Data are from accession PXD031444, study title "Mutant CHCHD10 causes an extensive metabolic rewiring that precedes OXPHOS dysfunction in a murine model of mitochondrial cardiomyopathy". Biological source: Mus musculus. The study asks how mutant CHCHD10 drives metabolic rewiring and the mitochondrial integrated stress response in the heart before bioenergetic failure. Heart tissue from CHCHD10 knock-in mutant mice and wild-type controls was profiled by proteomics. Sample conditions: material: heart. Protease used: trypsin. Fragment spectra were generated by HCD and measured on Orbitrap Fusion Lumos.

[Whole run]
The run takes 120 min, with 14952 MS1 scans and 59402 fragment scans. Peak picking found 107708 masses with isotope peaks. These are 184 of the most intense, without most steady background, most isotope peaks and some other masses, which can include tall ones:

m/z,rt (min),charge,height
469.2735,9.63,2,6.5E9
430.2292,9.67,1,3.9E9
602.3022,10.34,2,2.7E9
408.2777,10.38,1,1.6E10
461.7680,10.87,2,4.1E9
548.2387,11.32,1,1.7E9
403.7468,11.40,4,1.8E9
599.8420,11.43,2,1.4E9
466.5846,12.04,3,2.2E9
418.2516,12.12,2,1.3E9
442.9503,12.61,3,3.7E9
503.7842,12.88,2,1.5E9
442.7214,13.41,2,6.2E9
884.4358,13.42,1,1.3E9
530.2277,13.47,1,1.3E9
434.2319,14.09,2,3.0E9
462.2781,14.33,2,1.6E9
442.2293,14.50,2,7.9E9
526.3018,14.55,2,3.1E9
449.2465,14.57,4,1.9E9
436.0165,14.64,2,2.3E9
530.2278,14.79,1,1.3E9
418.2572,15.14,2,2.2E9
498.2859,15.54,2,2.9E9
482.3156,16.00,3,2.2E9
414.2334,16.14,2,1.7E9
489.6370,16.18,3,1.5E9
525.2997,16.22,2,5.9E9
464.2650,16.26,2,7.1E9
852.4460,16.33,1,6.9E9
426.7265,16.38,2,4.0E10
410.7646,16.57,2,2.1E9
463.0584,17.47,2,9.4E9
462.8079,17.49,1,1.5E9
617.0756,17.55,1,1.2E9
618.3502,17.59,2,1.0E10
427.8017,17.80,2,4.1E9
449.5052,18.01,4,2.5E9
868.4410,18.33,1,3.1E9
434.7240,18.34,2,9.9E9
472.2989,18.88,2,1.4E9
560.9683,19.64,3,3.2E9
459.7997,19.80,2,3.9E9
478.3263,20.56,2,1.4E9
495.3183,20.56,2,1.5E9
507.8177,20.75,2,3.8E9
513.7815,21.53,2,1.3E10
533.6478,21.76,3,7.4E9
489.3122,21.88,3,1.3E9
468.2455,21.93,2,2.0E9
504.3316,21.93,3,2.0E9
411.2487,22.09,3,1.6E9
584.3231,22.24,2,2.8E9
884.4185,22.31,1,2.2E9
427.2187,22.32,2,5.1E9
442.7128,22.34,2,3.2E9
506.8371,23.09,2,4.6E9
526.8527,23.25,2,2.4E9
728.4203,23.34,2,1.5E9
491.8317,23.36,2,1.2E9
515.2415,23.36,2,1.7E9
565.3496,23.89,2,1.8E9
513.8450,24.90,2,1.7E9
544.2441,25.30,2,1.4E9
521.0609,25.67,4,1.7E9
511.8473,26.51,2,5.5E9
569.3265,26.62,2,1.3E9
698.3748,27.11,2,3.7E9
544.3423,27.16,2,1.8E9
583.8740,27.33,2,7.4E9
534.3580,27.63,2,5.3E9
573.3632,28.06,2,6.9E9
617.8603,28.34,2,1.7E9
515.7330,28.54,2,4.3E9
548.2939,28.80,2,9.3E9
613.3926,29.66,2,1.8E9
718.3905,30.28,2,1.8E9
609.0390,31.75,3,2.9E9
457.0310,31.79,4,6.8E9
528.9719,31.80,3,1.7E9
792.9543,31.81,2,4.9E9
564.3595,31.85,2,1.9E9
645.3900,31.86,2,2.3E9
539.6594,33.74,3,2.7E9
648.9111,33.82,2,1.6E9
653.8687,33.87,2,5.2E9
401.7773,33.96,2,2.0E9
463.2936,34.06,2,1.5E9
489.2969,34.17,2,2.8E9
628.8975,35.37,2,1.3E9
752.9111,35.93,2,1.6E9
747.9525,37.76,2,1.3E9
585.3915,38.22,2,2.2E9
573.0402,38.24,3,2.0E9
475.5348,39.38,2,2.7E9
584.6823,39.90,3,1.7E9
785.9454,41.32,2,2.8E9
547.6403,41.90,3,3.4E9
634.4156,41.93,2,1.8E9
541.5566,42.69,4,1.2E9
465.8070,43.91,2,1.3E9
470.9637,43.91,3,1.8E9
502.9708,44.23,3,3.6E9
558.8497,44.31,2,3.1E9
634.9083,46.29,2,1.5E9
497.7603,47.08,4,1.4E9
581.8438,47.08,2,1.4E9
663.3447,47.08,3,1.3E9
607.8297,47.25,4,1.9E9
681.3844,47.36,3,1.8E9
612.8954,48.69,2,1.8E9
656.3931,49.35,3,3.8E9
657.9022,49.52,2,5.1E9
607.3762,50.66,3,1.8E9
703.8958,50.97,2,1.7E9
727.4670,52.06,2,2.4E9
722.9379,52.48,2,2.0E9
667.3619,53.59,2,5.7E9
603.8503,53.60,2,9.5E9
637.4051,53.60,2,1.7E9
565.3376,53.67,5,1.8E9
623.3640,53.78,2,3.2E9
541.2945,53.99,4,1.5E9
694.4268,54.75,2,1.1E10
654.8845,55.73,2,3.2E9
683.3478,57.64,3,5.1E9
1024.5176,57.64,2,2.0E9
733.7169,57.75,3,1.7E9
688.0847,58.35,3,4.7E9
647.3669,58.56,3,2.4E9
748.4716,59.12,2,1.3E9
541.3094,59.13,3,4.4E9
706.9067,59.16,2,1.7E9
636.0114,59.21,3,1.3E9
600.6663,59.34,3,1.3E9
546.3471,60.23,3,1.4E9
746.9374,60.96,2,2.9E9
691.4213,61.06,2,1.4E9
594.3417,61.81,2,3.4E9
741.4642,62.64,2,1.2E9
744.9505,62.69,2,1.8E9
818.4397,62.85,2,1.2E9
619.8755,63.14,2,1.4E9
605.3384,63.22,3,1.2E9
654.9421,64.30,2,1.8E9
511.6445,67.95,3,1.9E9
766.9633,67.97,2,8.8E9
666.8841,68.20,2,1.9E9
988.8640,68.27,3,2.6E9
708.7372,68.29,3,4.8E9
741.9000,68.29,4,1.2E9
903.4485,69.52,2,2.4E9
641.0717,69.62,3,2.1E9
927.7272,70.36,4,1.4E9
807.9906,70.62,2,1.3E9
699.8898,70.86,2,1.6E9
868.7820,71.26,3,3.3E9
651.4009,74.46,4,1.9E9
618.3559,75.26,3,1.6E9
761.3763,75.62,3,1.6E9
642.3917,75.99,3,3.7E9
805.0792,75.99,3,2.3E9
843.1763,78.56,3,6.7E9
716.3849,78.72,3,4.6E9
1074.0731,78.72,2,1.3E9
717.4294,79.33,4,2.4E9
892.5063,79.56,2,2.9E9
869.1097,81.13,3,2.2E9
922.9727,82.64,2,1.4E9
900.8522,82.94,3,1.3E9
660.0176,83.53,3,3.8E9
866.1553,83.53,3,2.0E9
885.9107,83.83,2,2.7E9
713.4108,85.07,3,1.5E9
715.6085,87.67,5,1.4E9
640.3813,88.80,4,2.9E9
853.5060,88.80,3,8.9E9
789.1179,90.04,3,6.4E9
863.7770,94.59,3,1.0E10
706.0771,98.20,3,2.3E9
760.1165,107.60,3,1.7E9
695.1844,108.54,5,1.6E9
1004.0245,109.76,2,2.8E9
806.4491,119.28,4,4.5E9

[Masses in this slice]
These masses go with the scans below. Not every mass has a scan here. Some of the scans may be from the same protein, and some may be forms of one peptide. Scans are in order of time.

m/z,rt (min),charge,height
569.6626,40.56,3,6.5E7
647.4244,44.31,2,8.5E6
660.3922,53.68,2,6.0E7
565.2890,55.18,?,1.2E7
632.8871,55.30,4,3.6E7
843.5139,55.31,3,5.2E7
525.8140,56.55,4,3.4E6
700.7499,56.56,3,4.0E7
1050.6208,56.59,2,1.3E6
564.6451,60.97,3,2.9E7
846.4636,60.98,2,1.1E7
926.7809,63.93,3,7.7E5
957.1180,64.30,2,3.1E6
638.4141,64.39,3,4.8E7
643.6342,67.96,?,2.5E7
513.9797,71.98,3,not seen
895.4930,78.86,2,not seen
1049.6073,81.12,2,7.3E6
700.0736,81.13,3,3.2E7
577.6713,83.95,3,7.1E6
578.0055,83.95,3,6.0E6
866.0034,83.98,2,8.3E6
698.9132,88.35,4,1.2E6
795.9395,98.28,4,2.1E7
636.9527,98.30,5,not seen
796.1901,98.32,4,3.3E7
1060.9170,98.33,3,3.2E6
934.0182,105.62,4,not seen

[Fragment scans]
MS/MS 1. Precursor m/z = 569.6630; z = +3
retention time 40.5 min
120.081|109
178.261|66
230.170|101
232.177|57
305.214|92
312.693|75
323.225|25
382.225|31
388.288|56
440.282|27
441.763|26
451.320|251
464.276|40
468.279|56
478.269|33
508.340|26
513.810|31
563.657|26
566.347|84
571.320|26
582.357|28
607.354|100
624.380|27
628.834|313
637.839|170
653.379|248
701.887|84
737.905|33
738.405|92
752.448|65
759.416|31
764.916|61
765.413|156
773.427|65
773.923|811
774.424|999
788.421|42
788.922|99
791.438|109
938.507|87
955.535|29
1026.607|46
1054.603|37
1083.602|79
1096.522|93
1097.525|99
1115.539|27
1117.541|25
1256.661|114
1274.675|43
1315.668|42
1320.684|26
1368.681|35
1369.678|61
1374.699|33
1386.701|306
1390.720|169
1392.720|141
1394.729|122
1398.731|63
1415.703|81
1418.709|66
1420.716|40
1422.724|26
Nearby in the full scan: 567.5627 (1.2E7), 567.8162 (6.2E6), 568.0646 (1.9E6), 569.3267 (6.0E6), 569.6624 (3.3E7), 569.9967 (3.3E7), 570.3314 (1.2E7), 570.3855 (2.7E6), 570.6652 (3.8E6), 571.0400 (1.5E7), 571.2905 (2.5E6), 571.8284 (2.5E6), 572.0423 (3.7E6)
Peptide candidates:
- (tmtpro)-YRPSFVSDK(tmtpro) (prob. 0.99)
Protein: Carboxylesterase 1C (Ces1c, P23953)
Peak labels: 120.081 = immonium F, 305.214 = cleaved tag, 312.693 = b2++, 440.282 = a1+, 451.320 = y1+, 468.279 = b1+, 478.269 = b5++, 563.657 = precursor-H2O+++, 566.347 = y2+, 571.320 = b7++, 607.354 = b2-NH3+, 624.380 = b2+, 628.834 = b8++, 653.379 = y3+, 752.448 = y4+, 791.438 = b4-NH3+, 938.507 = b5-NH3+, 955.535 = b5+, 1026.607 = a6+, 1054.603 = b6+, 1083.602 = y7+, 1256.661 = b8+

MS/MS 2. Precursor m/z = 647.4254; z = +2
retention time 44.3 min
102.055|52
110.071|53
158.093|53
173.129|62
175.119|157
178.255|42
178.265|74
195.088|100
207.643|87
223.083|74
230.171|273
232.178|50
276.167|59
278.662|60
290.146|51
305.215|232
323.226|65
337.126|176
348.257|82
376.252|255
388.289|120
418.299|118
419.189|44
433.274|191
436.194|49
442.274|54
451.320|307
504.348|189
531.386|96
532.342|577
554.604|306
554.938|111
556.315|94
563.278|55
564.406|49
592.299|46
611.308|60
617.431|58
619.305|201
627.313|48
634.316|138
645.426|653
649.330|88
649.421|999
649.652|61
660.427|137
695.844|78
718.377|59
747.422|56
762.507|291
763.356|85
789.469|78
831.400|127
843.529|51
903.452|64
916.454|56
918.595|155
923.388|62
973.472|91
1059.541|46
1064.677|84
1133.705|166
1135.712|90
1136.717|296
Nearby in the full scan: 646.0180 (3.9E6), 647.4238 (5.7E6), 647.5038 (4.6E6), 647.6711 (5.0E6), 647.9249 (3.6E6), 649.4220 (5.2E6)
Peptide candidates:
- (tmtpro)-AGVLPTK(tmtpro) (prob. 0.90)
Protein: Prostaglandin reductase-3 (Ptgr3, Q8BGC4)
Peak labels: 305.215 = cleaved tag, 348.257 = a1+, 376.252 = b1+, 433.274 = b2+, 451.320 = y1+, 504.348 = a3+, 532.342 = b3+, 617.431 = a4+, 645.426 = b4+, 649.421 = y3+, 762.507 = y4+, 843.529 = b6+, 918.595 = y6+

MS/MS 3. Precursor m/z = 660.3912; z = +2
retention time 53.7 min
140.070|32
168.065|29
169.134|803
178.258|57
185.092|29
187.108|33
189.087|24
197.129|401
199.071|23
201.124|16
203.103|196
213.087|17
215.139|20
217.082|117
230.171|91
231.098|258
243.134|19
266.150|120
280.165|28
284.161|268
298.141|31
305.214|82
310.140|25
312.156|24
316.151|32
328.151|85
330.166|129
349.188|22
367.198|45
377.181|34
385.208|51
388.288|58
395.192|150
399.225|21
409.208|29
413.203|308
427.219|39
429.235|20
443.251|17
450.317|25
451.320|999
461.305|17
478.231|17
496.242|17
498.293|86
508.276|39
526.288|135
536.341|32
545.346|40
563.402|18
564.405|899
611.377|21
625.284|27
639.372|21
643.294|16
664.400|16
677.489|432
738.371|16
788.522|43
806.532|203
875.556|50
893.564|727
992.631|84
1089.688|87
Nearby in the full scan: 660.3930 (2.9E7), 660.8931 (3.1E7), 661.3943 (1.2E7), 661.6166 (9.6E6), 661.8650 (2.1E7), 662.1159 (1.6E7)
Peptide candidates:
- TEPVETVLK(tmtpro) (prob. 0.98)
Protein: Prostaglandin reductase-3 (Ptgr3, Q8BGC4)
Peak labels: 169.134 = int. PV-CO, 197.129 = int. PV, 201.124 = int. TV, 203.103 = a2+, 213.087 = b2-H2O+, 231.098 = b2+, 305.214 = cleaved tag, 310.140 = b3-H2O+, 312.156 = int. VET-H2O, 328.151 = b3+, 330.166 = int. VET, 399.225 = a4+, 409.208 = b4-H2O+, 427.219 = b4+, 429.235 = int. VETV, 443.251 = int. ETVL, 451.320 = y1+, 526.288 = int. PVETV, 536.341 = y7-H2O++, 545.346 = y7++, 564.405 = y2+, 639.372 = int. PVETVL, 738.371 = b7-H2O+, 875.556 = y5-H2O+, 893.564 = y5+, 992.631 = y6+, 1089.688 = y7+

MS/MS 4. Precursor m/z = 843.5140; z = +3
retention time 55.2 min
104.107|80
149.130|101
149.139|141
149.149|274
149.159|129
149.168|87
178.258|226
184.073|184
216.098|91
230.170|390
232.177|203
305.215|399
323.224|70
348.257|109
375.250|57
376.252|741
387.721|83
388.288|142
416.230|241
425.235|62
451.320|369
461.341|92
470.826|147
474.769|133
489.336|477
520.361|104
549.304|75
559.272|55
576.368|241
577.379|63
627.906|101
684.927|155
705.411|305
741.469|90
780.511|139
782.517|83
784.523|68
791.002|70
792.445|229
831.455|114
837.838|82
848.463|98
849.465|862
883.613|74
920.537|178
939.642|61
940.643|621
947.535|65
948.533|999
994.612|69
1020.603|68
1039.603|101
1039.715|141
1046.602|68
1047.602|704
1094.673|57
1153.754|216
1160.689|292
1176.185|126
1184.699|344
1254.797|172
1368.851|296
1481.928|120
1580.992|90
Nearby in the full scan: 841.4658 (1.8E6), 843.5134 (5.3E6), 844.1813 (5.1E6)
Peptide candidates:
- (tmtpro)-AISESGVVINTNVGK(tmtpro)K(tmtpro) (prob. 0.99)
Protein: Carboxylesterase 1C (Ces1c, P23953)
Peak labels: 216.098 = int. NT, 305.215 = cleaved tag, 348.257 = a1+, 376.252 = b1+, 451.320 = y1+, 461.341 = a2+, 470.826 = y3++, 489.336 = b2+, 520.361 = y4++, 576.368 = b3+, 577.379 = y5++, 627.906 = y6++, 684.927 = y7++, 705.411 = b4+, 741.469 = y8++, 791.002 = y9++, 792.445 = b5+, 831.455 = b6-H2O+, 837.838 = precursor-NH3+++, 849.465 = b6+, 920.537 = a7+, 940.643 = y3+, 948.533 = b7+, 1020.603 = y14++, 1039.603 = b15++, 1039.715 = y4+, 1047.602 = b8+, 1153.754 = y5+, 1160.689 = b9+, 1254.797 = y6+, 1368.851 = y7+, 1481.928 = y8+, 1580.992 = y9+

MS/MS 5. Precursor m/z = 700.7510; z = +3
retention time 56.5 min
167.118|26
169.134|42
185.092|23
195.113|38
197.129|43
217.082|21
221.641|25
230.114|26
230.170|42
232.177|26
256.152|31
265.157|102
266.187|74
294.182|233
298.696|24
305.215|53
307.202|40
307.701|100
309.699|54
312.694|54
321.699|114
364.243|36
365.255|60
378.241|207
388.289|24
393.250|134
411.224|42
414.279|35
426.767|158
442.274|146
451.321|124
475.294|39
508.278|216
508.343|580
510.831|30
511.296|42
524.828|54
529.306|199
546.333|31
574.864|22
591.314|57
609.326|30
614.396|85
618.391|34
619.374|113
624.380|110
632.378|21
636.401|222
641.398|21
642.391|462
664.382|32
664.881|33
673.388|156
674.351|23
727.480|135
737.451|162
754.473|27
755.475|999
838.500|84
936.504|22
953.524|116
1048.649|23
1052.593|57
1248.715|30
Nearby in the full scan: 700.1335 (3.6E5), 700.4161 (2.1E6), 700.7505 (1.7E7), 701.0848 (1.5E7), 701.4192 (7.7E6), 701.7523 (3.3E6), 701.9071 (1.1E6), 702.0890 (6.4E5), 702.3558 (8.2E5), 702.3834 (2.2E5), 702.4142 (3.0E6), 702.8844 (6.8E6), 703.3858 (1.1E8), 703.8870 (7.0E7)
Peptide candidates:
- (tmtpro)-HSLLPPVVDTTQGK(tmtpro) (prob. 0.99)
Protein: Carboxylesterase 1C (Ces1c, P23953)
Peak labels: 167.118 = int. PP-CO, 169.134 = int. PV-CO, 195.113 = int. PP, 197.129 = int. PV, 217.082 = int. DT, 221.641 = b1++, 230.114 = int. TQ, 256.152 = b2-H2O++, 265.157 = b2++, 294.182 = int. PPV, 305.215 = cleaved tag, 312.694 = b3-H2O++, 321.699 = b3++, 378.241 = b4++, 393.250 = int. PPVV, 411.224 = int. PVVD, 414.279 = a1+, 426.767 = b5++, 442.274 = b1+, 451.321 = y1+, 475.294 = b6++, 508.278 = int. PPVVD, 508.343 = y2+, 511.296 = b2-H2O+, 524.828 = b7++, 529.306 = b2+, 609.326 = int. PPVVDT, 614.396 = a3+, 618.391 = y3-H2O+, 619.374 = y3-NH3+, 624.380 = b3-H2O+, 636.401 = y3+, 642.391 = b3+, 664.382 = y10-H2O++, 664.881 = y10-H2O++ iso1, 673.388 = y10++, 727.480 = a4+, 737.451 = y4+, 755.475 = b4+, 838.500 = y5+, 936.504 = y6-NH3+, 953.524 = y6+, 1048.649 = b7+, 1052.593 = y7+, 1248.715 = y9+

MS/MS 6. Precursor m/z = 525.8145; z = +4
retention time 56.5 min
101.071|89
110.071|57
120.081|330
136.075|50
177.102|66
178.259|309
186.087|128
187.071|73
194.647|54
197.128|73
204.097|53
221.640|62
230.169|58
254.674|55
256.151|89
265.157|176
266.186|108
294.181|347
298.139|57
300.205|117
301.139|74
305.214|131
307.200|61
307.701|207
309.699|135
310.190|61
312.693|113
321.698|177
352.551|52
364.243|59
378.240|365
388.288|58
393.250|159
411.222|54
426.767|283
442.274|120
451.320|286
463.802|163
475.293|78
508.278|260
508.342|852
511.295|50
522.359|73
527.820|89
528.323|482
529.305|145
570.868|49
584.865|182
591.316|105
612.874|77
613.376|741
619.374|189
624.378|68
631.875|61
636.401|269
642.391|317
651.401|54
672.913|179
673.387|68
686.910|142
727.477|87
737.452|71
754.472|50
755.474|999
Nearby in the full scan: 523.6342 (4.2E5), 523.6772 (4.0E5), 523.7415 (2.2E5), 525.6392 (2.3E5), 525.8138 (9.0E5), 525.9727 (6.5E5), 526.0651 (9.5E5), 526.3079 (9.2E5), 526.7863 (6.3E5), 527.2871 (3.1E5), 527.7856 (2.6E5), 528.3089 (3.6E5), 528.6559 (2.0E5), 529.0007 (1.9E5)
The same neutral mass as scan 5, in a different charge state and at about the same time. The peaks in common include scan 5's b4++, b5++, b6++, y1+, y2+, y3+, y4+ and y10++.
Peptide candidates:
- (tmtpro)-HSLLPPVVDTTQGK(tmtpro) (prob. 0.99)
Protein: Carboxylesterase 1C (Ces1c, P23953)
Peak labels: 101.071 = immonium Q, 110.071 = immonium H, 186.087 = int. QG, 197.128 = int. PV, 221.640 = b1++, 254.674 = y2++, 256.151 = b2-H2O++, 265.157 = b2++, 294.181 = int. PPV, 305.214 = cleaved tag, 310.190 = y3-NH3++, 312.693 = b3-H2O++, 321.698 = b3++, 378.240 = b4++, 393.250 = int. PPVV, 411.222 = int. PVVD, 426.767 = b5++, 442.274 = b1+, 451.320 = y1+, 475.293 = b6++, 508.278 = int. PPVVD, 508.342 = y2+, 511.295 = b2-H2O+, 529.305 = b2+, 619.374 = y3-NH3+, 624.378 = b3-H2O+, 631.875 = b9++, 636.401 = y3+, 642.391 = b3+, 673.387 = y10++, 727.477 = a4+, 737.452 = y4+, 755.474 = b4+

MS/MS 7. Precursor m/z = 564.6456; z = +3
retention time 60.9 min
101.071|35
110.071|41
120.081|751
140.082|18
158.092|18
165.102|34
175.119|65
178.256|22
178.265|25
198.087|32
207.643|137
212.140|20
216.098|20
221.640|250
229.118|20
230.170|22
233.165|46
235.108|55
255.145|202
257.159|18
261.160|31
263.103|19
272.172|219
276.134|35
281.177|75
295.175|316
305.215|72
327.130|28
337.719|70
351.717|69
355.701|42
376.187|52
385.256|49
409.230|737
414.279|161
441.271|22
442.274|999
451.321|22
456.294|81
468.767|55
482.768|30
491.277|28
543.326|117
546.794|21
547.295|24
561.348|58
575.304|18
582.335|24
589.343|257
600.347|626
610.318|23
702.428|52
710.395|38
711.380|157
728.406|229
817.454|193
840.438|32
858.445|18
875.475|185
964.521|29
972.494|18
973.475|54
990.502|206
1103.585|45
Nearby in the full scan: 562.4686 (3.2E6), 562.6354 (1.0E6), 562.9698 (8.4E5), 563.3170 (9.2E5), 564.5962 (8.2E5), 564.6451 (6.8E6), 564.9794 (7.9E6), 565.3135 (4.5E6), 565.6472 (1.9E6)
Peptide candidates:
- (tmtpro)-HFLDFQGSAIPR (prob. 0.99)
Protein: Prostaglandin reductase-3 (Ptgr3, Q8BGC4)
Peak labels: 101.071 = immonium Q, 110.071 = immonium H, 120.081 = immonium F, 158.092 = y1-NH3+, 175.119 = y1+, 198.087 = int. GSA-H2O, 216.098 = int. GSA, 221.640 = b1++, 229.118 = int. LD, 233.165 = int. FL-CO, 235.108 = int. DF-CO, 255.145 = y2-NH3+, 261.160 = int. FL, 263.103 = int. DF, 272.172 = y2+, 276.134 = int. FQ, 295.175 = b2++, 305.215 = cleaved tag, 351.717 = b3++, 355.701 = y7-H2O++, 376.187 = int. FLD, 385.256 = y3+, 409.230 = b4++, 414.279 = a1+, 442.274 = b1+, 456.294 = y4+, 482.768 = b5++, 543.326 = y5+, 546.794 = b6++, 547.295 = b6++ iso1, 561.348 = a2+, 575.304 = b7++, 582.335 = y6-H2O+, 589.343 = b2+, 600.347 = y6+, 702.428 = b3+, 710.395 = y7-H2O+, 711.380 = y7-NH3+, 728.406 = y7+, 817.454 = b4+, 858.445 = y8-NH3+, 875.475 = y8+, 964.521 = b5+, 972.494 = y9-H2O+, 973.475 = y9-NH3+, 990.502 = y9+, 1103.585 = y10+

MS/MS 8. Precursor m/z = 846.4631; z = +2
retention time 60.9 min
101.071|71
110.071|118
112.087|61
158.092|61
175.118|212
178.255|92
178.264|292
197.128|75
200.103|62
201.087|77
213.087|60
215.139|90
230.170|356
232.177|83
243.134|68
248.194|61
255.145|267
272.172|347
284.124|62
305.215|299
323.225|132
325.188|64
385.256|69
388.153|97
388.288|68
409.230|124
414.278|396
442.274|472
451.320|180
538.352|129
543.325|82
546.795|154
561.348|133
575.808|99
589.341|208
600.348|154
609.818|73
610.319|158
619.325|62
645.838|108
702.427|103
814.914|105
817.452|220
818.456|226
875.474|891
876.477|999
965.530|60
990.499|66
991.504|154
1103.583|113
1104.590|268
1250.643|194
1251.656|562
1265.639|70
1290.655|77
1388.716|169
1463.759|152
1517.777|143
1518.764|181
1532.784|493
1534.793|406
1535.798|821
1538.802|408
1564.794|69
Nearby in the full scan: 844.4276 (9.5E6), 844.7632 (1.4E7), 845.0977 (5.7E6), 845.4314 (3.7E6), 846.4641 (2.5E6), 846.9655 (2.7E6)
The same neutral mass as scan 7, at another charge and at about the same time. Recurring here: that scan's y1+, y2+, y3+, y5+, y6+, y8+, y9+ and y10+.
Peptide candidates:
- (tmtpro)-HFLDFQGSAIPR (prob. 0.99)
Protein: Prostaglandin reductase-3 (Ptgr3, Q8BGC4)
Peak labels: 101.071 = immonium Q, 110.071 = immonium H, 112.087 = immonium R-NH3, 158.092 = y1-NH3+, 175.118 = y1+, 255.145 = y2-NH3+, 272.172 = y2+, 305.215 = cleaved tag, 385.256 = y3+, 414.278 = a1+, 442.274 = b1+, 543.325 = y5+, 546.795 = b6++, 561.348 = a2+, 589.341 = b2+, 600.348 = y6+, 609.818 = b8-H2O++, 702.427 = b3+, 817.452 = b4+, 818.456 = b4+ iso1, 875.474 = y8+, 876.477 = y8+ iso1, 990.499 = y9+, 1103.583 = y10+, 1250.643 = y11+, 1290.655 = b9-NH3+

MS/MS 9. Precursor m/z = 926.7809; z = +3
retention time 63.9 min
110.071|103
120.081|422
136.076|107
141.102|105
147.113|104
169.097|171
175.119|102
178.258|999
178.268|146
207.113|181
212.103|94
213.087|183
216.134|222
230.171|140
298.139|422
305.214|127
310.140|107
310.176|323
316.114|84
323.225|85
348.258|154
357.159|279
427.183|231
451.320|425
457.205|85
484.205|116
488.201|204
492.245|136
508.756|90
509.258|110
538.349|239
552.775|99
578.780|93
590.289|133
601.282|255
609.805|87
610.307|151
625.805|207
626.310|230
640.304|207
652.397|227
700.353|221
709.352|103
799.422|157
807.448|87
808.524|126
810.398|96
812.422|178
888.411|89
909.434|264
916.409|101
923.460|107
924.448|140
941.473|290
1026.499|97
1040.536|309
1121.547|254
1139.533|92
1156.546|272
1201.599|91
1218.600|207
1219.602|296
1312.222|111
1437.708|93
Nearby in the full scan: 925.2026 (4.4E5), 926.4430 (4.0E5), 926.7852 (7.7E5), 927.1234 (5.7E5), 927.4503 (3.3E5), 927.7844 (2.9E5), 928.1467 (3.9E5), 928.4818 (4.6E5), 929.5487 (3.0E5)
Peptide candidates:
- C(cam)PVMLVVGDNAPAEEGVVEC(cam)NSK(tmtpro) (prob. 0.90)
Protein: Protein NDRG4 (Ndrg4, Q8BTG7)
Peak labels: 298.139 = int. PAE, 305.214 = cleaved tag, 316.114 = int. EEG, 357.159 = b3+, 427.183 = int. PAEE, 451.320 = y1+, 484.205 = int. PAEEG, 488.201 = b4+, 538.349 = y2+, 601.282 = b5+, 652.397 = y3+, 700.353 = b6+, 799.422 = b7+, 812.422 = y4+, 923.460 = y5-H2O+, 924.448 = y5-NH3+, 941.473 = y5+, 1040.536 = y6+, 1139.533 = b11-NH3+, 1156.546 = b11+, 1437.708 = y10-NH3+

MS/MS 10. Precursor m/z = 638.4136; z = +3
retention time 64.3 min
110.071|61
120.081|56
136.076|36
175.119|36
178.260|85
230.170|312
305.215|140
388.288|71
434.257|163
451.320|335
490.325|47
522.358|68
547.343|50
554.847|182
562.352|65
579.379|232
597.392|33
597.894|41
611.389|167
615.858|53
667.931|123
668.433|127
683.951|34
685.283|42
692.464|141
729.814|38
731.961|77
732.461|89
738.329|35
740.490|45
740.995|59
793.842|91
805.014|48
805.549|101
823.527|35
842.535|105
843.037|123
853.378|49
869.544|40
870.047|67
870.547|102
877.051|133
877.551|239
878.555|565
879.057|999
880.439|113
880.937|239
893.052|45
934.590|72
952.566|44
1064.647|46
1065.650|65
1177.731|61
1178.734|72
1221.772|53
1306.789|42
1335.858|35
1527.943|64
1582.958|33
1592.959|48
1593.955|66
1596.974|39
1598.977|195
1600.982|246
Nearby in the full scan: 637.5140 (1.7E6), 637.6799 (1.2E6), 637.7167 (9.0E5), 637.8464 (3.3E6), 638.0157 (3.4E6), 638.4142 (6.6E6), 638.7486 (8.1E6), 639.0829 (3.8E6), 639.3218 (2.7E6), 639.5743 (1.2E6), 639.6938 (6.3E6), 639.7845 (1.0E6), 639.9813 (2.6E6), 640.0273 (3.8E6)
Peptide candidates:
- (tmtpro)-ELK(tmtpro)ELIQK(tmtpro) (prob. 0.95)
Protein: Protein S100-A6 (S100a6, P14069) (or a close relative)
Peak labels: 305.215 = cleaved tag, 434.257 = b1+, 451.320 = y1+, 490.325 = b3++, 547.343 = b2+, 554.847 = b4++, 562.352 = y2-NH3+, 579.379 = y2+, 611.389 = b5++, 667.931 = b6++, 668.433 = b6++ iso1, 683.951 = y6++, 692.464 = y3+, 731.961 = b7++, 732.461 = b7++ iso1, 740.490 = y7++, 740.995 = y7++ iso1, 805.549 = y4+, 934.590 = y5+, 1221.772 = b5+

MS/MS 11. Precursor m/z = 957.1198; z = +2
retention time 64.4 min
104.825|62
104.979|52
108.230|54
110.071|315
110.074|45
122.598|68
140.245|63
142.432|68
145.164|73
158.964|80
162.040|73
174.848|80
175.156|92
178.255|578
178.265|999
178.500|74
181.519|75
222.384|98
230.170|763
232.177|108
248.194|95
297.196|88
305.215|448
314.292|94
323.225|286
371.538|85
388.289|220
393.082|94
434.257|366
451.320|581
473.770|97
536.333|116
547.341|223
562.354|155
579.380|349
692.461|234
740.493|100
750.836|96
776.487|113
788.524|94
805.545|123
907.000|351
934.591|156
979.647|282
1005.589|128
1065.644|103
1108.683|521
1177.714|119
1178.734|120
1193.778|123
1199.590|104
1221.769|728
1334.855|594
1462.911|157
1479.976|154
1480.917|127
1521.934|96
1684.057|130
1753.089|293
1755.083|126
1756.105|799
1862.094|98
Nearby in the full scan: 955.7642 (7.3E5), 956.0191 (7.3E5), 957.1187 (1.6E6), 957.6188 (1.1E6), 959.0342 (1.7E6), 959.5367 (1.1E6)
Same neutral mass as scan 10, at another charge and at about the same time. Shared peaks include scan 10's b2+, b5+, y1+, y2+, y3+, y4+, y5+ and y7++.
Peptide candidates:
- (tmtpro)-ELK(tmtpro)ELIQK(tmtpro) (prob. 0.95)
Protein: Protein S100-A6 (S100a6, P14069) (or a close relative)
Peak labels: 305.215 = cleaved tag, 434.257 = b1+, 451.320 = y1+, 547.341 = b2+, 562.354 = y2-NH3+, 579.380 = y2+, 692.461 = y3+, 740.493 = y7++, 788.524 = y4-NH3+, 805.545 = y4+, 934.591 = y5+, 979.647 = b3+, 1108.683 = b4+, 1193.778 = a5+, 1221.769 = b5+, 1334.855 = b6+, 1462.911 = b7+, 1479.976 = y7+

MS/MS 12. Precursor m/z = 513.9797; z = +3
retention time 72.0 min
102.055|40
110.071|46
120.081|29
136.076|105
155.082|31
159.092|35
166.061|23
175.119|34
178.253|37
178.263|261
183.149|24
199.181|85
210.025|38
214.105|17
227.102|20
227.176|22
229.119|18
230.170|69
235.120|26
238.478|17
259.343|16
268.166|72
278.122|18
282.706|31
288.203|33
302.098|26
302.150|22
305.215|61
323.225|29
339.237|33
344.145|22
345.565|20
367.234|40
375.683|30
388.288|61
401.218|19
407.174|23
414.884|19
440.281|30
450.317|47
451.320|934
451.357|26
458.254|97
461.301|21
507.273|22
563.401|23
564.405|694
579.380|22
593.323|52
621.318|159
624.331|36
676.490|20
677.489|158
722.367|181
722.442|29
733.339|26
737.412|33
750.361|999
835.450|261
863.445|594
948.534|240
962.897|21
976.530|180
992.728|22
Peptide candidates:
- RLGMYELLLK(tmtpro) (prob. 0.99)
Protein: Inter alpha-trypsin inhibitor, heavy chain 4 (Itih4, A6X935)
Peak labels: 102.055 = immonium E, 136.076 = immonium Y, 199.181 = int. LL-CO, 227.176 = int. LL, 282.706 = y2++, 305.215 = cleaved tag, 375.683 = b6++, 451.320 = y1+, 458.254 = b4+, 564.405 = y2+, 593.323 = a5+, 621.318 = b5+, 677.489 = y3+, 722.367 = a6+, 733.339 = b6-NH3+, 750.361 = b6+, 835.450 = a7+, 863.445 = b7+, 948.534 = a8+, 976.530 = b8+

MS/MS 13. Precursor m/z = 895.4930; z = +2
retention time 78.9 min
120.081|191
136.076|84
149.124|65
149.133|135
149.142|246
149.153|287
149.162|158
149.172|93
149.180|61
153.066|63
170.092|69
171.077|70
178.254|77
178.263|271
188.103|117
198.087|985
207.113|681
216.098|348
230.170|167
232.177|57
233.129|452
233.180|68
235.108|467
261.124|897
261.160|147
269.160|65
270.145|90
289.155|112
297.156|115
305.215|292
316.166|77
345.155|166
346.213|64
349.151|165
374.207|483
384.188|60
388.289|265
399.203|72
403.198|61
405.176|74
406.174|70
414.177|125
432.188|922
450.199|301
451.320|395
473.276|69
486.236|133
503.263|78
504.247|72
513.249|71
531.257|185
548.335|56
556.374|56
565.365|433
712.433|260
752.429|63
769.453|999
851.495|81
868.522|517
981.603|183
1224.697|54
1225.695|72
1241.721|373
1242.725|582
Peptide candidates:
- SFNTVPYIVGFNK(tmtpro) (prob. 0.99)
Protein: Carboxylesterase 1C (Ces1c, P23953)
Peak labels: 120.081 = immonium F, 136.076 = immonium Y, 188.103 = int. NT-CO, 198.087 = int. NT-H2O, 207.113 = a2+, 216.098 = int. NT, 233.129 = int. PY-CO, 235.108 = b2+, 261.124 = int. PY, 305.215 = cleaved tag, 349.151 = b3+, 374.207 = int. PYI, 432.188 = b4-H2O+, 450.199 = b4+, 451.320 = y1+, 473.276 = int. VPYI, 531.257 = b5-H2O+, 548.335 = y2-NH3+, 565.365 = y2+, 712.433 = y3+, 752.429 = y4-NH3+, 769.453 = y4+, 851.495 = y5-NH3+, 868.522 = y5+, 981.603 = y6+, 1224.697 = y8-NH3+, 1225.695 = y8-NH3+ iso1, 1241.721 = y8+

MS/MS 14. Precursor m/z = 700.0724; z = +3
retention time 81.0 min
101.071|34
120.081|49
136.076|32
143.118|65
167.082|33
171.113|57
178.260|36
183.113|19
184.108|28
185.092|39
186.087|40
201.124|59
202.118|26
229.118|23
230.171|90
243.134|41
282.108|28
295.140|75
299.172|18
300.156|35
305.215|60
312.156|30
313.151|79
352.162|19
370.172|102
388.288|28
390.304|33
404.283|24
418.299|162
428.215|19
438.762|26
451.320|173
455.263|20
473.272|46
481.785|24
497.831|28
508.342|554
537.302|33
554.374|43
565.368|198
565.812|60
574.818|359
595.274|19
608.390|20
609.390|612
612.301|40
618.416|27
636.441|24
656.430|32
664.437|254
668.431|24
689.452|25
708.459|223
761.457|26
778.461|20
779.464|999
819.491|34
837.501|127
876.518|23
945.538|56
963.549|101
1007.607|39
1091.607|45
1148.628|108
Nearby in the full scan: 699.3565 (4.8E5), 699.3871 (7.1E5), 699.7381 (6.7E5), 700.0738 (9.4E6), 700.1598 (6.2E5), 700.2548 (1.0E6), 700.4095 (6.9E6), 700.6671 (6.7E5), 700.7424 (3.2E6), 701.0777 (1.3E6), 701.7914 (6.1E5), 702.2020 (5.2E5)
Peptide candidates:
- (tmtpro)-LFVDPSQGLEVTGK(tmtpro) (prob. 0.99)
Protein: Inter alpha-trypsin inhibitor, heavy chain 4 (Itih4, A6X935)
Peak labels: 101.071 = immonium Q, 120.081 = immonium F, 143.118 = int. GL-CO, 167.082 = int. PS-H2O, 171.113 = int. GL, 183.113 = int. VT-H2O, 185.092 = int. PS, 186.087 = int. QG, 201.124 = int. VT, 229.118 = int. EV, 243.134 = int. LE, 295.140 = int. PSQ-H2O, 299.172 = int. QGL, 300.156 = int. GLE, 305.215 = cleaved tag, 312.156 = int. VDP, 313.151 = int. PSQ, 370.172 = int. PSQG, 390.304 = a1+, 418.299 = b1+, 428.215 = int. QGLE, 451.320 = y1+, 508.342 = y2+, 565.368 = b2+, 609.390 = y3+, 612.301 = int. PSQGLE, 636.441 = a3+, 664.437 = b3+, 708.459 = y4+, 761.457 = b4-H2O+, 779.464 = b4+, 819.491 = y5-H2O+, 837.501 = y5+, 876.518 = b5+, 945.538 = b6-H2O+, 963.549 = b6+, 1007.607 = y7+, 1091.607 = b7+, 1148.628 = b8+

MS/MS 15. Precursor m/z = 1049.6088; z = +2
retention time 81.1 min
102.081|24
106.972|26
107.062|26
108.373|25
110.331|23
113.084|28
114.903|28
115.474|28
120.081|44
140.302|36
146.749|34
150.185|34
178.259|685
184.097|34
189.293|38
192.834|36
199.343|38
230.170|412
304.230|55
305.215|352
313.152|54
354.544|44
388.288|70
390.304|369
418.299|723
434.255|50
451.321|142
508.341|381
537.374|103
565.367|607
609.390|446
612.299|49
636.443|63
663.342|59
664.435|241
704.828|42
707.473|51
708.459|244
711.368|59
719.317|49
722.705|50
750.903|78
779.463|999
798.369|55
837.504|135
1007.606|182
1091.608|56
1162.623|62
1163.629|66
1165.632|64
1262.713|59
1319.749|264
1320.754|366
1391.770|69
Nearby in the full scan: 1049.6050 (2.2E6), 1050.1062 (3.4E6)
Same neutral mass as scan 14, in a different charge state and at about the same time. Shared peaks include that scan's b4+, b7+, y1+, y2+, y3+, y4+, y5+ and y7+.
Peptide candidates:
- (tmtpro)-LFVDPSQGLEVTGK(tmtpro) (prob. 0.99)
Protein: Inter alpha-trypsin inhibitor, heavy chain 4 (Itih4, A6X935)
Peak labels: 120.081 = immonium F, 305.215 = cleaved tag, 313.152 = int. PSQ, 390.304 = a1+, 418.299 = b1+, 451.321 = y1+, 508.341 = y2+, 537.374 = a2+, 565.367 = b2+, 609.390 = y3+, 612.299 = int. PSQGLE, 636.443 = a3+, 664.435 = b3+, 708.459 = y4+, 779.463 = b4+, 837.504 = y5+, 1007.606 = y7+, 1091.608 = b7+, 1319.749 = y10+, 1320.754 = y10+ iso1

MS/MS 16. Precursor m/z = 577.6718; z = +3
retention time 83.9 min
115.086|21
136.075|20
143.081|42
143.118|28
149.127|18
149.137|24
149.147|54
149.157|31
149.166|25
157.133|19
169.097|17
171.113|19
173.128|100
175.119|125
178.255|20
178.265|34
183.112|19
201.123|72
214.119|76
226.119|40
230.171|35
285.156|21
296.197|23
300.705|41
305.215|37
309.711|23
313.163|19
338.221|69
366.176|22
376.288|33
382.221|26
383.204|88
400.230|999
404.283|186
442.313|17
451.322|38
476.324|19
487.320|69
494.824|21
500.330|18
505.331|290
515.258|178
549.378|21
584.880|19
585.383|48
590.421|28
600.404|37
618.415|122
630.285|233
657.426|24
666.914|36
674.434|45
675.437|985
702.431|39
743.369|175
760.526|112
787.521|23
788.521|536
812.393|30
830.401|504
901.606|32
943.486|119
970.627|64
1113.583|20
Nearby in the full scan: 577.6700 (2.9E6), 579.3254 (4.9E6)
Peptide candidates:
- (tmtpro)-VTIGLLSLDDPQR (prob. 0.99)
Protein: Inter alpha-trypsin inhibitor, heavy chain 4 (Itih4, A6X935)
Peak labels: 143.118 = int. IG-CO, 171.113 = int. IG, 173.128 = int. LS-CO, 175.119 = y1+, 183.112 = int. LS-H2O, 201.123 = int. LS, 226.119 = int. PQ, 305.215 = cleaved tag, 376.288 = a1+, 382.221 = y3-H2O+, 383.204 = y3-NH3+, 400.230 = y3+, 404.283 = b1+, 487.320 = b2-H2O+, 505.331 = b2+, 515.258 = y4+, 590.421 = a3+, 600.404 = b3-H2O+, 618.415 = b3+, 630.285 = y5+, 657.426 = b4-H2O+, 675.437 = b4+, 743.369 = y6+, 760.526 = a5+, 788.521 = b5+, 812.393 = y7-H2O+, 830.401 = y7+, 901.606 = b6+, 943.486 = y8+, 970.627 = b7-H2O+, 1113.583 = y10+

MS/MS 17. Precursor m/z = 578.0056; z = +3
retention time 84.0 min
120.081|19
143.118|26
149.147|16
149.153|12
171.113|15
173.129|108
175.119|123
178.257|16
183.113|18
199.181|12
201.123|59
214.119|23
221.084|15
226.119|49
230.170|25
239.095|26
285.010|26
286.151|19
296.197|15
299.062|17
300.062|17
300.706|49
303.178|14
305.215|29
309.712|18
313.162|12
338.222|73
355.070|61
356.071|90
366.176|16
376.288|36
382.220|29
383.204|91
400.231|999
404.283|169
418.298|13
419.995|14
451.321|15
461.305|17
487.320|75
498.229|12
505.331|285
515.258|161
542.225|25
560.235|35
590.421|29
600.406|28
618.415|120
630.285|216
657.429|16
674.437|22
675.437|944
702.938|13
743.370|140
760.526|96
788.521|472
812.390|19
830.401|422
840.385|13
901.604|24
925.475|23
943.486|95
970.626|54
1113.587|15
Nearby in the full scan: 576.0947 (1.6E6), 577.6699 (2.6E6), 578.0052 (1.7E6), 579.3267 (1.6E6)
Peptide candidates:
- (tmtpro)-VTIGLLSLDDPQR picked at isotope +1 (prob. 0.99)
Protein: Inter alpha-trypsin inhibitor, heavy chain 4 (Itih4, A6X935)
Peak labels: 143.118 = int. IG-CO, 171.113 = int. IG, 173.129 = int. LS-CO, 175.119 = y1+, 183.113 = int. LS-H2O, 201.123 = int. LS, 226.119 = int. PQ, 286.151 = y2-NH3+, 303.178 = y2+, 305.215 = cleaved tag, 376.288 = a1+, 382.220 = y3-H2O+, 383.204 = y3-NH3+, 400.231 = y3+, 404.283 = b1+, 487.320 = b2-H2O+, 498.229 = y4-NH3+, 505.331 = b2+, 515.258 = y4+, 590.421 = a3+, 600.406 = b3-H2O+, 618.415 = b3+, 630.285 = y5+, 657.429 = b4-H2O+, 675.437 = b4+, 743.370 = y6+, 760.526 = a5+, 788.521 = b5+, 812.390 = y7-H2O+, 830.401 = y7+, 901.604 = b6+, 925.475 = y8-H2O+, 943.486 = y8+, 970.626 = b7-H2O+, 1113.587 = y10+

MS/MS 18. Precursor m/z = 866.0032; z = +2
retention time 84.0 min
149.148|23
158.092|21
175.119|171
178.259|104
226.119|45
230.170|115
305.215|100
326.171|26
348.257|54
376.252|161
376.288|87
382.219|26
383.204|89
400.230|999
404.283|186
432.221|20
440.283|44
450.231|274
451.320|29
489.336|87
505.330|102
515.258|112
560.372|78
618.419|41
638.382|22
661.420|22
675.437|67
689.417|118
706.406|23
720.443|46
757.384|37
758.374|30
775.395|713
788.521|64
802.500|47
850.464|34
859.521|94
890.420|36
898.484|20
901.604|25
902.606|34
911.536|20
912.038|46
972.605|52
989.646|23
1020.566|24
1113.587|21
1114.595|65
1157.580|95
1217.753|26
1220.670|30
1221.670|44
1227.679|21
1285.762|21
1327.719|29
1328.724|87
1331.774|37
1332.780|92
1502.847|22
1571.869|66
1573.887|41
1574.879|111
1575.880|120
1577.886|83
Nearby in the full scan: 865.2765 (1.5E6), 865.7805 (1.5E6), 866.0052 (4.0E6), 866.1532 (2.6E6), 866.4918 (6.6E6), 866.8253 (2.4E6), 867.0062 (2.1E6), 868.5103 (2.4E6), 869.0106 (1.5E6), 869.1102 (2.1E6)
The same neutral mass as scan 16, in a different charge state and at about the same time. Shared peaks include scan 16's b3+, b4+, b5+, b6+, y1+, y3+, y4+ and y10+.
Peptide candidates:
- (tmtpro)-VTIGLLSLDDPQR (prob. 0.99)
Protein: Inter alpha-trypsin inhibitor, heavy chain 4 (Itih4, A6X935)
Peak labels: 158.092 = y1-NH3+, 175.119 = y1+, 305.215 = cleaved tag, 376.288 = a1+, 382.219 = y3-H2O+, 383.204 = y3-NH3+, 400.230 = y3+, 404.283 = b1+, 505.330 = b2+, 515.258 = y4+, 618.419 = b3+, 675.437 = b4+, 788.521 = b5+, 901.604 = b6+, 1113.587 = y10+, 1327.719 = y12+, 1331.774 = b10+

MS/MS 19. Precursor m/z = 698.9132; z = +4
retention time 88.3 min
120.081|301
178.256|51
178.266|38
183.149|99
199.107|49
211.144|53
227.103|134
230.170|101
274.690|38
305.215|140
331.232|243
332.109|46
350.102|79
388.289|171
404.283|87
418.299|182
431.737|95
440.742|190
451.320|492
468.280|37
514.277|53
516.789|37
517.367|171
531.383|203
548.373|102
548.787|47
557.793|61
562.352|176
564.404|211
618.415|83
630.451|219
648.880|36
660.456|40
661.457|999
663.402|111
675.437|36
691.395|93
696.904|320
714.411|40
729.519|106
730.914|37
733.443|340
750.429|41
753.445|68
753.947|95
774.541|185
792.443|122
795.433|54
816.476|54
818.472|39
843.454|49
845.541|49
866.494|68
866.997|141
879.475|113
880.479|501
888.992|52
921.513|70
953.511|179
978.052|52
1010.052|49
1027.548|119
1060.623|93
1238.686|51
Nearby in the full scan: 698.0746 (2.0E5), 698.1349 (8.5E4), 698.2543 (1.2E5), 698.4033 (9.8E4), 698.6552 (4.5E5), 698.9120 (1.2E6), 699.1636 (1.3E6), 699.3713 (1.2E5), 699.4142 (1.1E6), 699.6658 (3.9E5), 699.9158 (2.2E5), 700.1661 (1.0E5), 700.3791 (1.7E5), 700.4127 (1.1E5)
Peptide candidates:
- (tmtpro)-ILSDM(ox)FSTEK(tmtpro)EILPLK(tmtpro) (prob. 0.99)
Protein: Carboxylesterase 1C (Ces1c, P23953)
Peak labels: 120.081 = immonium F, 183.149 = int. LP-CO, 211.144 = int. LP, 305.215 = cleaved tag, 331.232 = y3++, 350.102 = int. SDM(ox), 418.299 = b1+, 451.320 = y1+, 531.383 = b2+, 562.352 = int. EK(tmtpro), 564.404 = y2+, 618.415 = b3+, 661.457 = y3+, 663.402 = int. TEK(tmtpro), 675.437 = int. K(tmtpro)EI, 691.395 = int. EK(tmtpro)E, 733.443 = b4+, 750.429 = int. STEK(tmtpro), 774.541 = y4+, 792.443 = int. TEK(tmtpro)E, 816.476 = b5-CH4SO+, 880.479 = b5+, 888.992 = b10++, 953.511 = b11++, 1010.052 = b12++, 1027.548 = b6+
Likely interfering peptide: (tmtpro)-VLIVSEDPELPYMRPPLSK(tmtpro) [z=4] - 517.367 = b2+, 630.451 = b3+, 729.519 = b4+, 845.541 = y5+, 1060.623 = b7+

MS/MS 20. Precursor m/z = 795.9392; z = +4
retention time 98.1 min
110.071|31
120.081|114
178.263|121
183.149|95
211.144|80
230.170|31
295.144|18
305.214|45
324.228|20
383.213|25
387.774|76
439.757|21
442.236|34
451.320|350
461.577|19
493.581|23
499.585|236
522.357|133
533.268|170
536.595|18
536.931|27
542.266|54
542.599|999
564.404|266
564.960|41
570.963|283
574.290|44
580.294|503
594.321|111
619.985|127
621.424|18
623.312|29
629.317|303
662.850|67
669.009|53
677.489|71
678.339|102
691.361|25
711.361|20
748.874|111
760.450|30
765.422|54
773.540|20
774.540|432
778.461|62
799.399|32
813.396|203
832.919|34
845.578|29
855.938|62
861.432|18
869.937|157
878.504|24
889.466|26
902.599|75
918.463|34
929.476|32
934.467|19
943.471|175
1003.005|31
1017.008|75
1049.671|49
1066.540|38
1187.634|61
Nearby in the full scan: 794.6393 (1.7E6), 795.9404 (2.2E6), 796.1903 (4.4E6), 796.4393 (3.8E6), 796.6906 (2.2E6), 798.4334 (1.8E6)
Peptide candidates:
- (tmtpro)-RPQTVEGDHGDEIFFVFGAPLLK(tmtpro) (prob. 0.99)
Protein: Carboxylesterase 1C (Ces1c, P23953)
Peak labels: 110.071 = immonium H, 120.081 = immonium F, 183.149 = int. PL-CO, 211.144 = int. PL, 295.144 = int. FF, 305.214 = cleaved tag, 324.228 = int. PLL, 387.774 = y4++, 442.236 = b9+++, 451.320 = y1+, 499.585 = b11+++, 542.599 = b12+++, 564.404 = y2+, 580.294 = b13+++, 594.321 = b8++, 629.317 = b14+++, 662.850 = b9++, 677.489 = y3+, 678.339 = b15+++, 691.361 = b10++, 711.361 = b16+++, 748.874 = b11++, 774.540 = y4+, 813.396 = b12++, 845.578 = y5+, 861.432 = b13-NH3++, 869.937 = b13++, 902.599 = y6+, 934.467 = b14-H2O++, 943.471 = b14++, 1017.008 = b15++, 1049.671 = y7+, 1066.540 = b16++, 1187.634 = b8+

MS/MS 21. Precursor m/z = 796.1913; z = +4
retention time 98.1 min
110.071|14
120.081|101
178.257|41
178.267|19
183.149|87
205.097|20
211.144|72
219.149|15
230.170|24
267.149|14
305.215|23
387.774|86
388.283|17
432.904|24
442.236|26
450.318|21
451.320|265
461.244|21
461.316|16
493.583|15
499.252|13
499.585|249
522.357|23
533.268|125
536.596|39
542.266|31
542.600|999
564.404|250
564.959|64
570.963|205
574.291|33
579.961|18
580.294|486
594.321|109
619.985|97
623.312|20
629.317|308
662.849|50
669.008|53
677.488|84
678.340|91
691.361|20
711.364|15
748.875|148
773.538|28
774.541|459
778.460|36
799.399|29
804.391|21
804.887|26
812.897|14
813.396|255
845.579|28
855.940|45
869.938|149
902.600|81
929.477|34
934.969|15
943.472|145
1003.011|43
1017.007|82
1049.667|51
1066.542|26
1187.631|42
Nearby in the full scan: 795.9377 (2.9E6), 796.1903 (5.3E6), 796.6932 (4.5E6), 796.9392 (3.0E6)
Peptide candidates:
- (tmtpro)-RPQTVEGDHGDEIFFVFGAPLLK(tmtpro) picked at isotope +1 (prob. 0.99)
Protein: Carboxylesterase 1C (Ces1c, P23953)
Peak labels: 110.071 = immonium H, 120.081 = immonium F, 183.149 = int. PL-CO, 205.097 = int. FG, 211.144 = int. PL, 305.215 = cleaved tag, 387.774 = y4++, 442.236 = b9+++, 451.320 = y1+, 461.244 = b10+++, 461.316 = b1+, 499.585 = b11+++, 542.600 = b12+++, 564.404 = y2+, 580.294 = b13+++, 594.321 = b8++, 629.317 = b14+++, 662.849 = b9++, 677.488 = y3+, 678.340 = b15+++, 691.361 = b10++, 711.364 = b16+++, 748.875 = b11++, 774.541 = y4+, 804.391 = b12-H2O++, 804.887 = b12-NH3++, 813.396 = b12++, 845.579 = y5+, 869.938 = b13++, 902.600 = y6+, 943.472 = b14++, 1017.007 = b15++, 1049.667 = y7+, 1066.542 = b16++, 1187.631 = b8+

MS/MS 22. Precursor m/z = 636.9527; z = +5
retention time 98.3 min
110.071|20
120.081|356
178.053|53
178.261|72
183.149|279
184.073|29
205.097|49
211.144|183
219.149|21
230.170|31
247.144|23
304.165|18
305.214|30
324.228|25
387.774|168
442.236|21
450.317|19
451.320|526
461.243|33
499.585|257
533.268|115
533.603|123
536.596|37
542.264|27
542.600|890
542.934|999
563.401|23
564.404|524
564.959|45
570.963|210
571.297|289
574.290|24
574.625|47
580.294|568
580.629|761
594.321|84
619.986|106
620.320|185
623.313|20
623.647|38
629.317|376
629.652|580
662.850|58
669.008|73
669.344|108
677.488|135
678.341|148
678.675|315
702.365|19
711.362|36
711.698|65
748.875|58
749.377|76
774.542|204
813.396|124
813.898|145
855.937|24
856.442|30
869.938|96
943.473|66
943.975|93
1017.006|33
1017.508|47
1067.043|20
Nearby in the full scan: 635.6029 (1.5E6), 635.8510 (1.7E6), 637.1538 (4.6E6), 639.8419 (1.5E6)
Same neutral mass as scan 20, in a different charge state and at about the same time. Shared peaks include that scan's b15++, b15+++, b16+++, y1+, y2+, y3+, y4+ and y4++.
Peptide candidates:
- (tmtpro)-RPQTVEGDHGDEIFFVFGAPLLK(tmtpro) (prob. 0.98)
Protein: Carboxylesterase 1C (Ces1c, P23953)
Peak labels: 110.071 = immonium H, 120.081 = immonium F, 183.149 = int. PL-CO, 205.097 = int. FG, 211.144 = int. PL, 219.149 = int. FV-CO, 247.144 = int. FV, 304.165 = int. VFG, 305.214 = cleaved tag, 324.228 = int. PLL, 387.774 = y4++, 442.236 = b9+++, 451.320 = y1+, 461.243 = b10+++, 499.585 = b11+++, 542.600 = b12+++, 542.934 = b12+++ iso1, 564.404 = y2+, 580.294 = b13+++, 580.629 = b13+++ iso1, 594.321 = b8++, 629.317 = b14+++, 629.652 = b14+++ iso1, 662.850 = b9++, 677.488 = y3+, 678.341 = b15+++, 678.675 = b15+++ iso1, 711.362 = b16+++, 711.698 = b16+++ iso1, 748.875 = b11++, 749.377 = b11++ iso1, 774.542 = y4+, 813.396 = b12++, 813.898 = b12++ iso1, 869.938 = b13++, 943.473 = b14++, 943.975 = b14++ iso1, 1017.006 = b15++, 1017.508 = b15++ iso1

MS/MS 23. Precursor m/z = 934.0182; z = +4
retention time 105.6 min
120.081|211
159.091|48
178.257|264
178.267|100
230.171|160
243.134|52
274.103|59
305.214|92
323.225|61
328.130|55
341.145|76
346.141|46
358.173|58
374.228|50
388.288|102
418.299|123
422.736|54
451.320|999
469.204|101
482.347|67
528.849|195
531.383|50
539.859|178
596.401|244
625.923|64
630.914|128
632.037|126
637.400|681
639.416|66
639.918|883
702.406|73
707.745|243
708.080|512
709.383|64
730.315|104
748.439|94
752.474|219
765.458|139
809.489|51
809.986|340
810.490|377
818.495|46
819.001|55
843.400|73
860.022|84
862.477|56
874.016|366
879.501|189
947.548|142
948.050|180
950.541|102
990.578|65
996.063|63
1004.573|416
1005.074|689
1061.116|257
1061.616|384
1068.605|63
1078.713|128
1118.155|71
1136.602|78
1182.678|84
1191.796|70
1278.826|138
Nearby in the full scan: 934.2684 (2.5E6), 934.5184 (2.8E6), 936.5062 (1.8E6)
Peptide candidates:
- (tmtpro)-ILK(tmtpro)DLSPQDQFNLIEFSGEANQWK(tmtpro) (prob. 0.99)
Protein: Inter alpha-trypsin inhibitor, heavy chain 4 (Itih4, A6X935)
Peak labels: 120.081 = immonium F, 159.091 = immonium W, 243.134 = int. IE, 274.103 = int. SGE, 305.214 = cleaved tag, 341.145 = int. PQD, 418.299 = b1+, 451.320 = y1+, 469.204 = int. PQDQ, 482.347 = b3++, 531.383 = b2+, 539.859 = b4++, 596.401 = b5++, 630.914 = b6-H2O++, 637.400 = y2+, 639.918 = b6++, 730.315 = int. PQDQFN, 748.439 = y3-NH3+, 752.474 = b8++, 765.458 = y3+, 809.986 = b9++, 810.490 = b9++ iso1, 862.477 = y4-NH3+, 874.016 = b10++, 879.501 = y4+, 947.548 = b11++, 948.050 = b11++ iso1, 950.541 = y5+, 996.063 = b12-NH3++, 1004.573 = b12++, 1005.074 = b12++ iso1, 1061.116 = b13++, 1061.616 = b13++ iso1, 1078.713 = b4+, 1136.602 = y7+, 1191.796 = b5+, 1278.826 = b6+

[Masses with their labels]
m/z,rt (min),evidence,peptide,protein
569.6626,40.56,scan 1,(tmtpro)-YRPSFVSDK(tmtpro),Ces1c
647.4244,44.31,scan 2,(tmtpro)-AGVLPTK(tmtpro),Ptgr3
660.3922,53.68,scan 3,TEPVETVLK(tmtpro),Ptgr3
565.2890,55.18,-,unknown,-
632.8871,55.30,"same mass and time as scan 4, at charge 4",(tmtpro)-AISESGVVINTNVGK(tmtpro)K(tmtpro),Ces1c
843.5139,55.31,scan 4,(tmtpro)-AISESGVVINTNVGK(tmtpro)K(tmtpro),Ces1c
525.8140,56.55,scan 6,(tmtpro)-HSLLPPVVDTTQGK(tmtpro),Ces1c
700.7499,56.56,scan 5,(tmtpro)-HSLLPPVVDTTQGK(tmtpro),Ces1c
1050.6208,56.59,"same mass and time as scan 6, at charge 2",(tmtpro)-HSLLPPVVDTTQGK(tmtpro),Ces1c
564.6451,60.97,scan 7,(tmtpro)-HFLDFQGSAIPR,Ptgr3
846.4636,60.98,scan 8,(tmtpro)-HFLDFQGSAIPR,Ptgr3
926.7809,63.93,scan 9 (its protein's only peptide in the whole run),C(cam)PVMLVVGDNAPAEEGVVEC(cam)NSK(tmtpro),Ndrg4 (rests on one peptide)
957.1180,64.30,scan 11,(tmtpro)-ELK(tmtpro)ELIQK(tmtpro),S100a6 (or a close relative)
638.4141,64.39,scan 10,(tmtpro)-ELK(tmtpro)ELIQK(tmtpro),S100a6 (or a close relative)
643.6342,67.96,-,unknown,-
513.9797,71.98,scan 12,RLGMYELLLK(tmtpro),Itih4
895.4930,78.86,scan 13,SFNTVPYIVGFNK(tmtpro),Ces1c
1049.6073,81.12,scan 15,(tmtpro)-LFVDPSQGLEVTGK(tmtpro),Itih4
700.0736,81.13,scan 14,(tmtpro)-LFVDPSQGLEVTGK(tmtpro),Itih4
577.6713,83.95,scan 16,(tmtpro)-VTIGLLSLDDPQR,Itih4
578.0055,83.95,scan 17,(tmtpro)-VTIGLLSLDDPQR picked at isotope +1,Itih4
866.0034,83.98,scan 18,(tmtpro)-VTIGLLSLDDPQR,Itih4
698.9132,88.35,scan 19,(tmtpro)-ILSDM(ox)FSTEK(tmtpro)EILPLK(tmtpro),Ces1c
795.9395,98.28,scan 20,(tmtpro)-RPQTVEGDHGDEIFFVFGAPLLK(tmtpro),Ces1c
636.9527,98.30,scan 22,(tmtpro)-RPQTVEGDHGDEIFFVFGAPLLK(tmtpro),Ces1c
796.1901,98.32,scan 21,(tmtpro)-RPQTVEGDHGDEIFFVFGAPLLK(tmtpro) picked at isotope +1,Ces1c
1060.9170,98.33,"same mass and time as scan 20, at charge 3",(tmtpro)-RPQTVEGDHGDEIFFVFGAPLLK(tmtpro),Ces1c
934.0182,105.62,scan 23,(tmtpro)-ILK(tmtpro)DLSPQDQFNLIEFSGEANQWK(tmtpro),Itih4

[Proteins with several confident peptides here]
- Scans 1, 4, 5, 6, 13, 19, 20, 21 and 22: 6 peptides of Carboxylesterase 1C (Ces1c, P23953). These scans cover residues 19-32, 96-111, 243-258, 328-340 and 438-469 of its 554 residues.
- Scans 2, 3, 7 and 8: 3 peptides of Prostaglandin reductase-3 (Ptgr3, Q8BGC4). These scans cover residues 20-31, 226-234 and 286-292 of its 377 residues.
- Scans 12, 14, 15, 16, 17, 18 and 23: 4 peptides of Inter alpha-trypsin inhibitor, heavy chain 4 (Itih4, A6X935). These scans cover residues 153-162, 300-323, 773-786 and 855-867 of its 942 residues.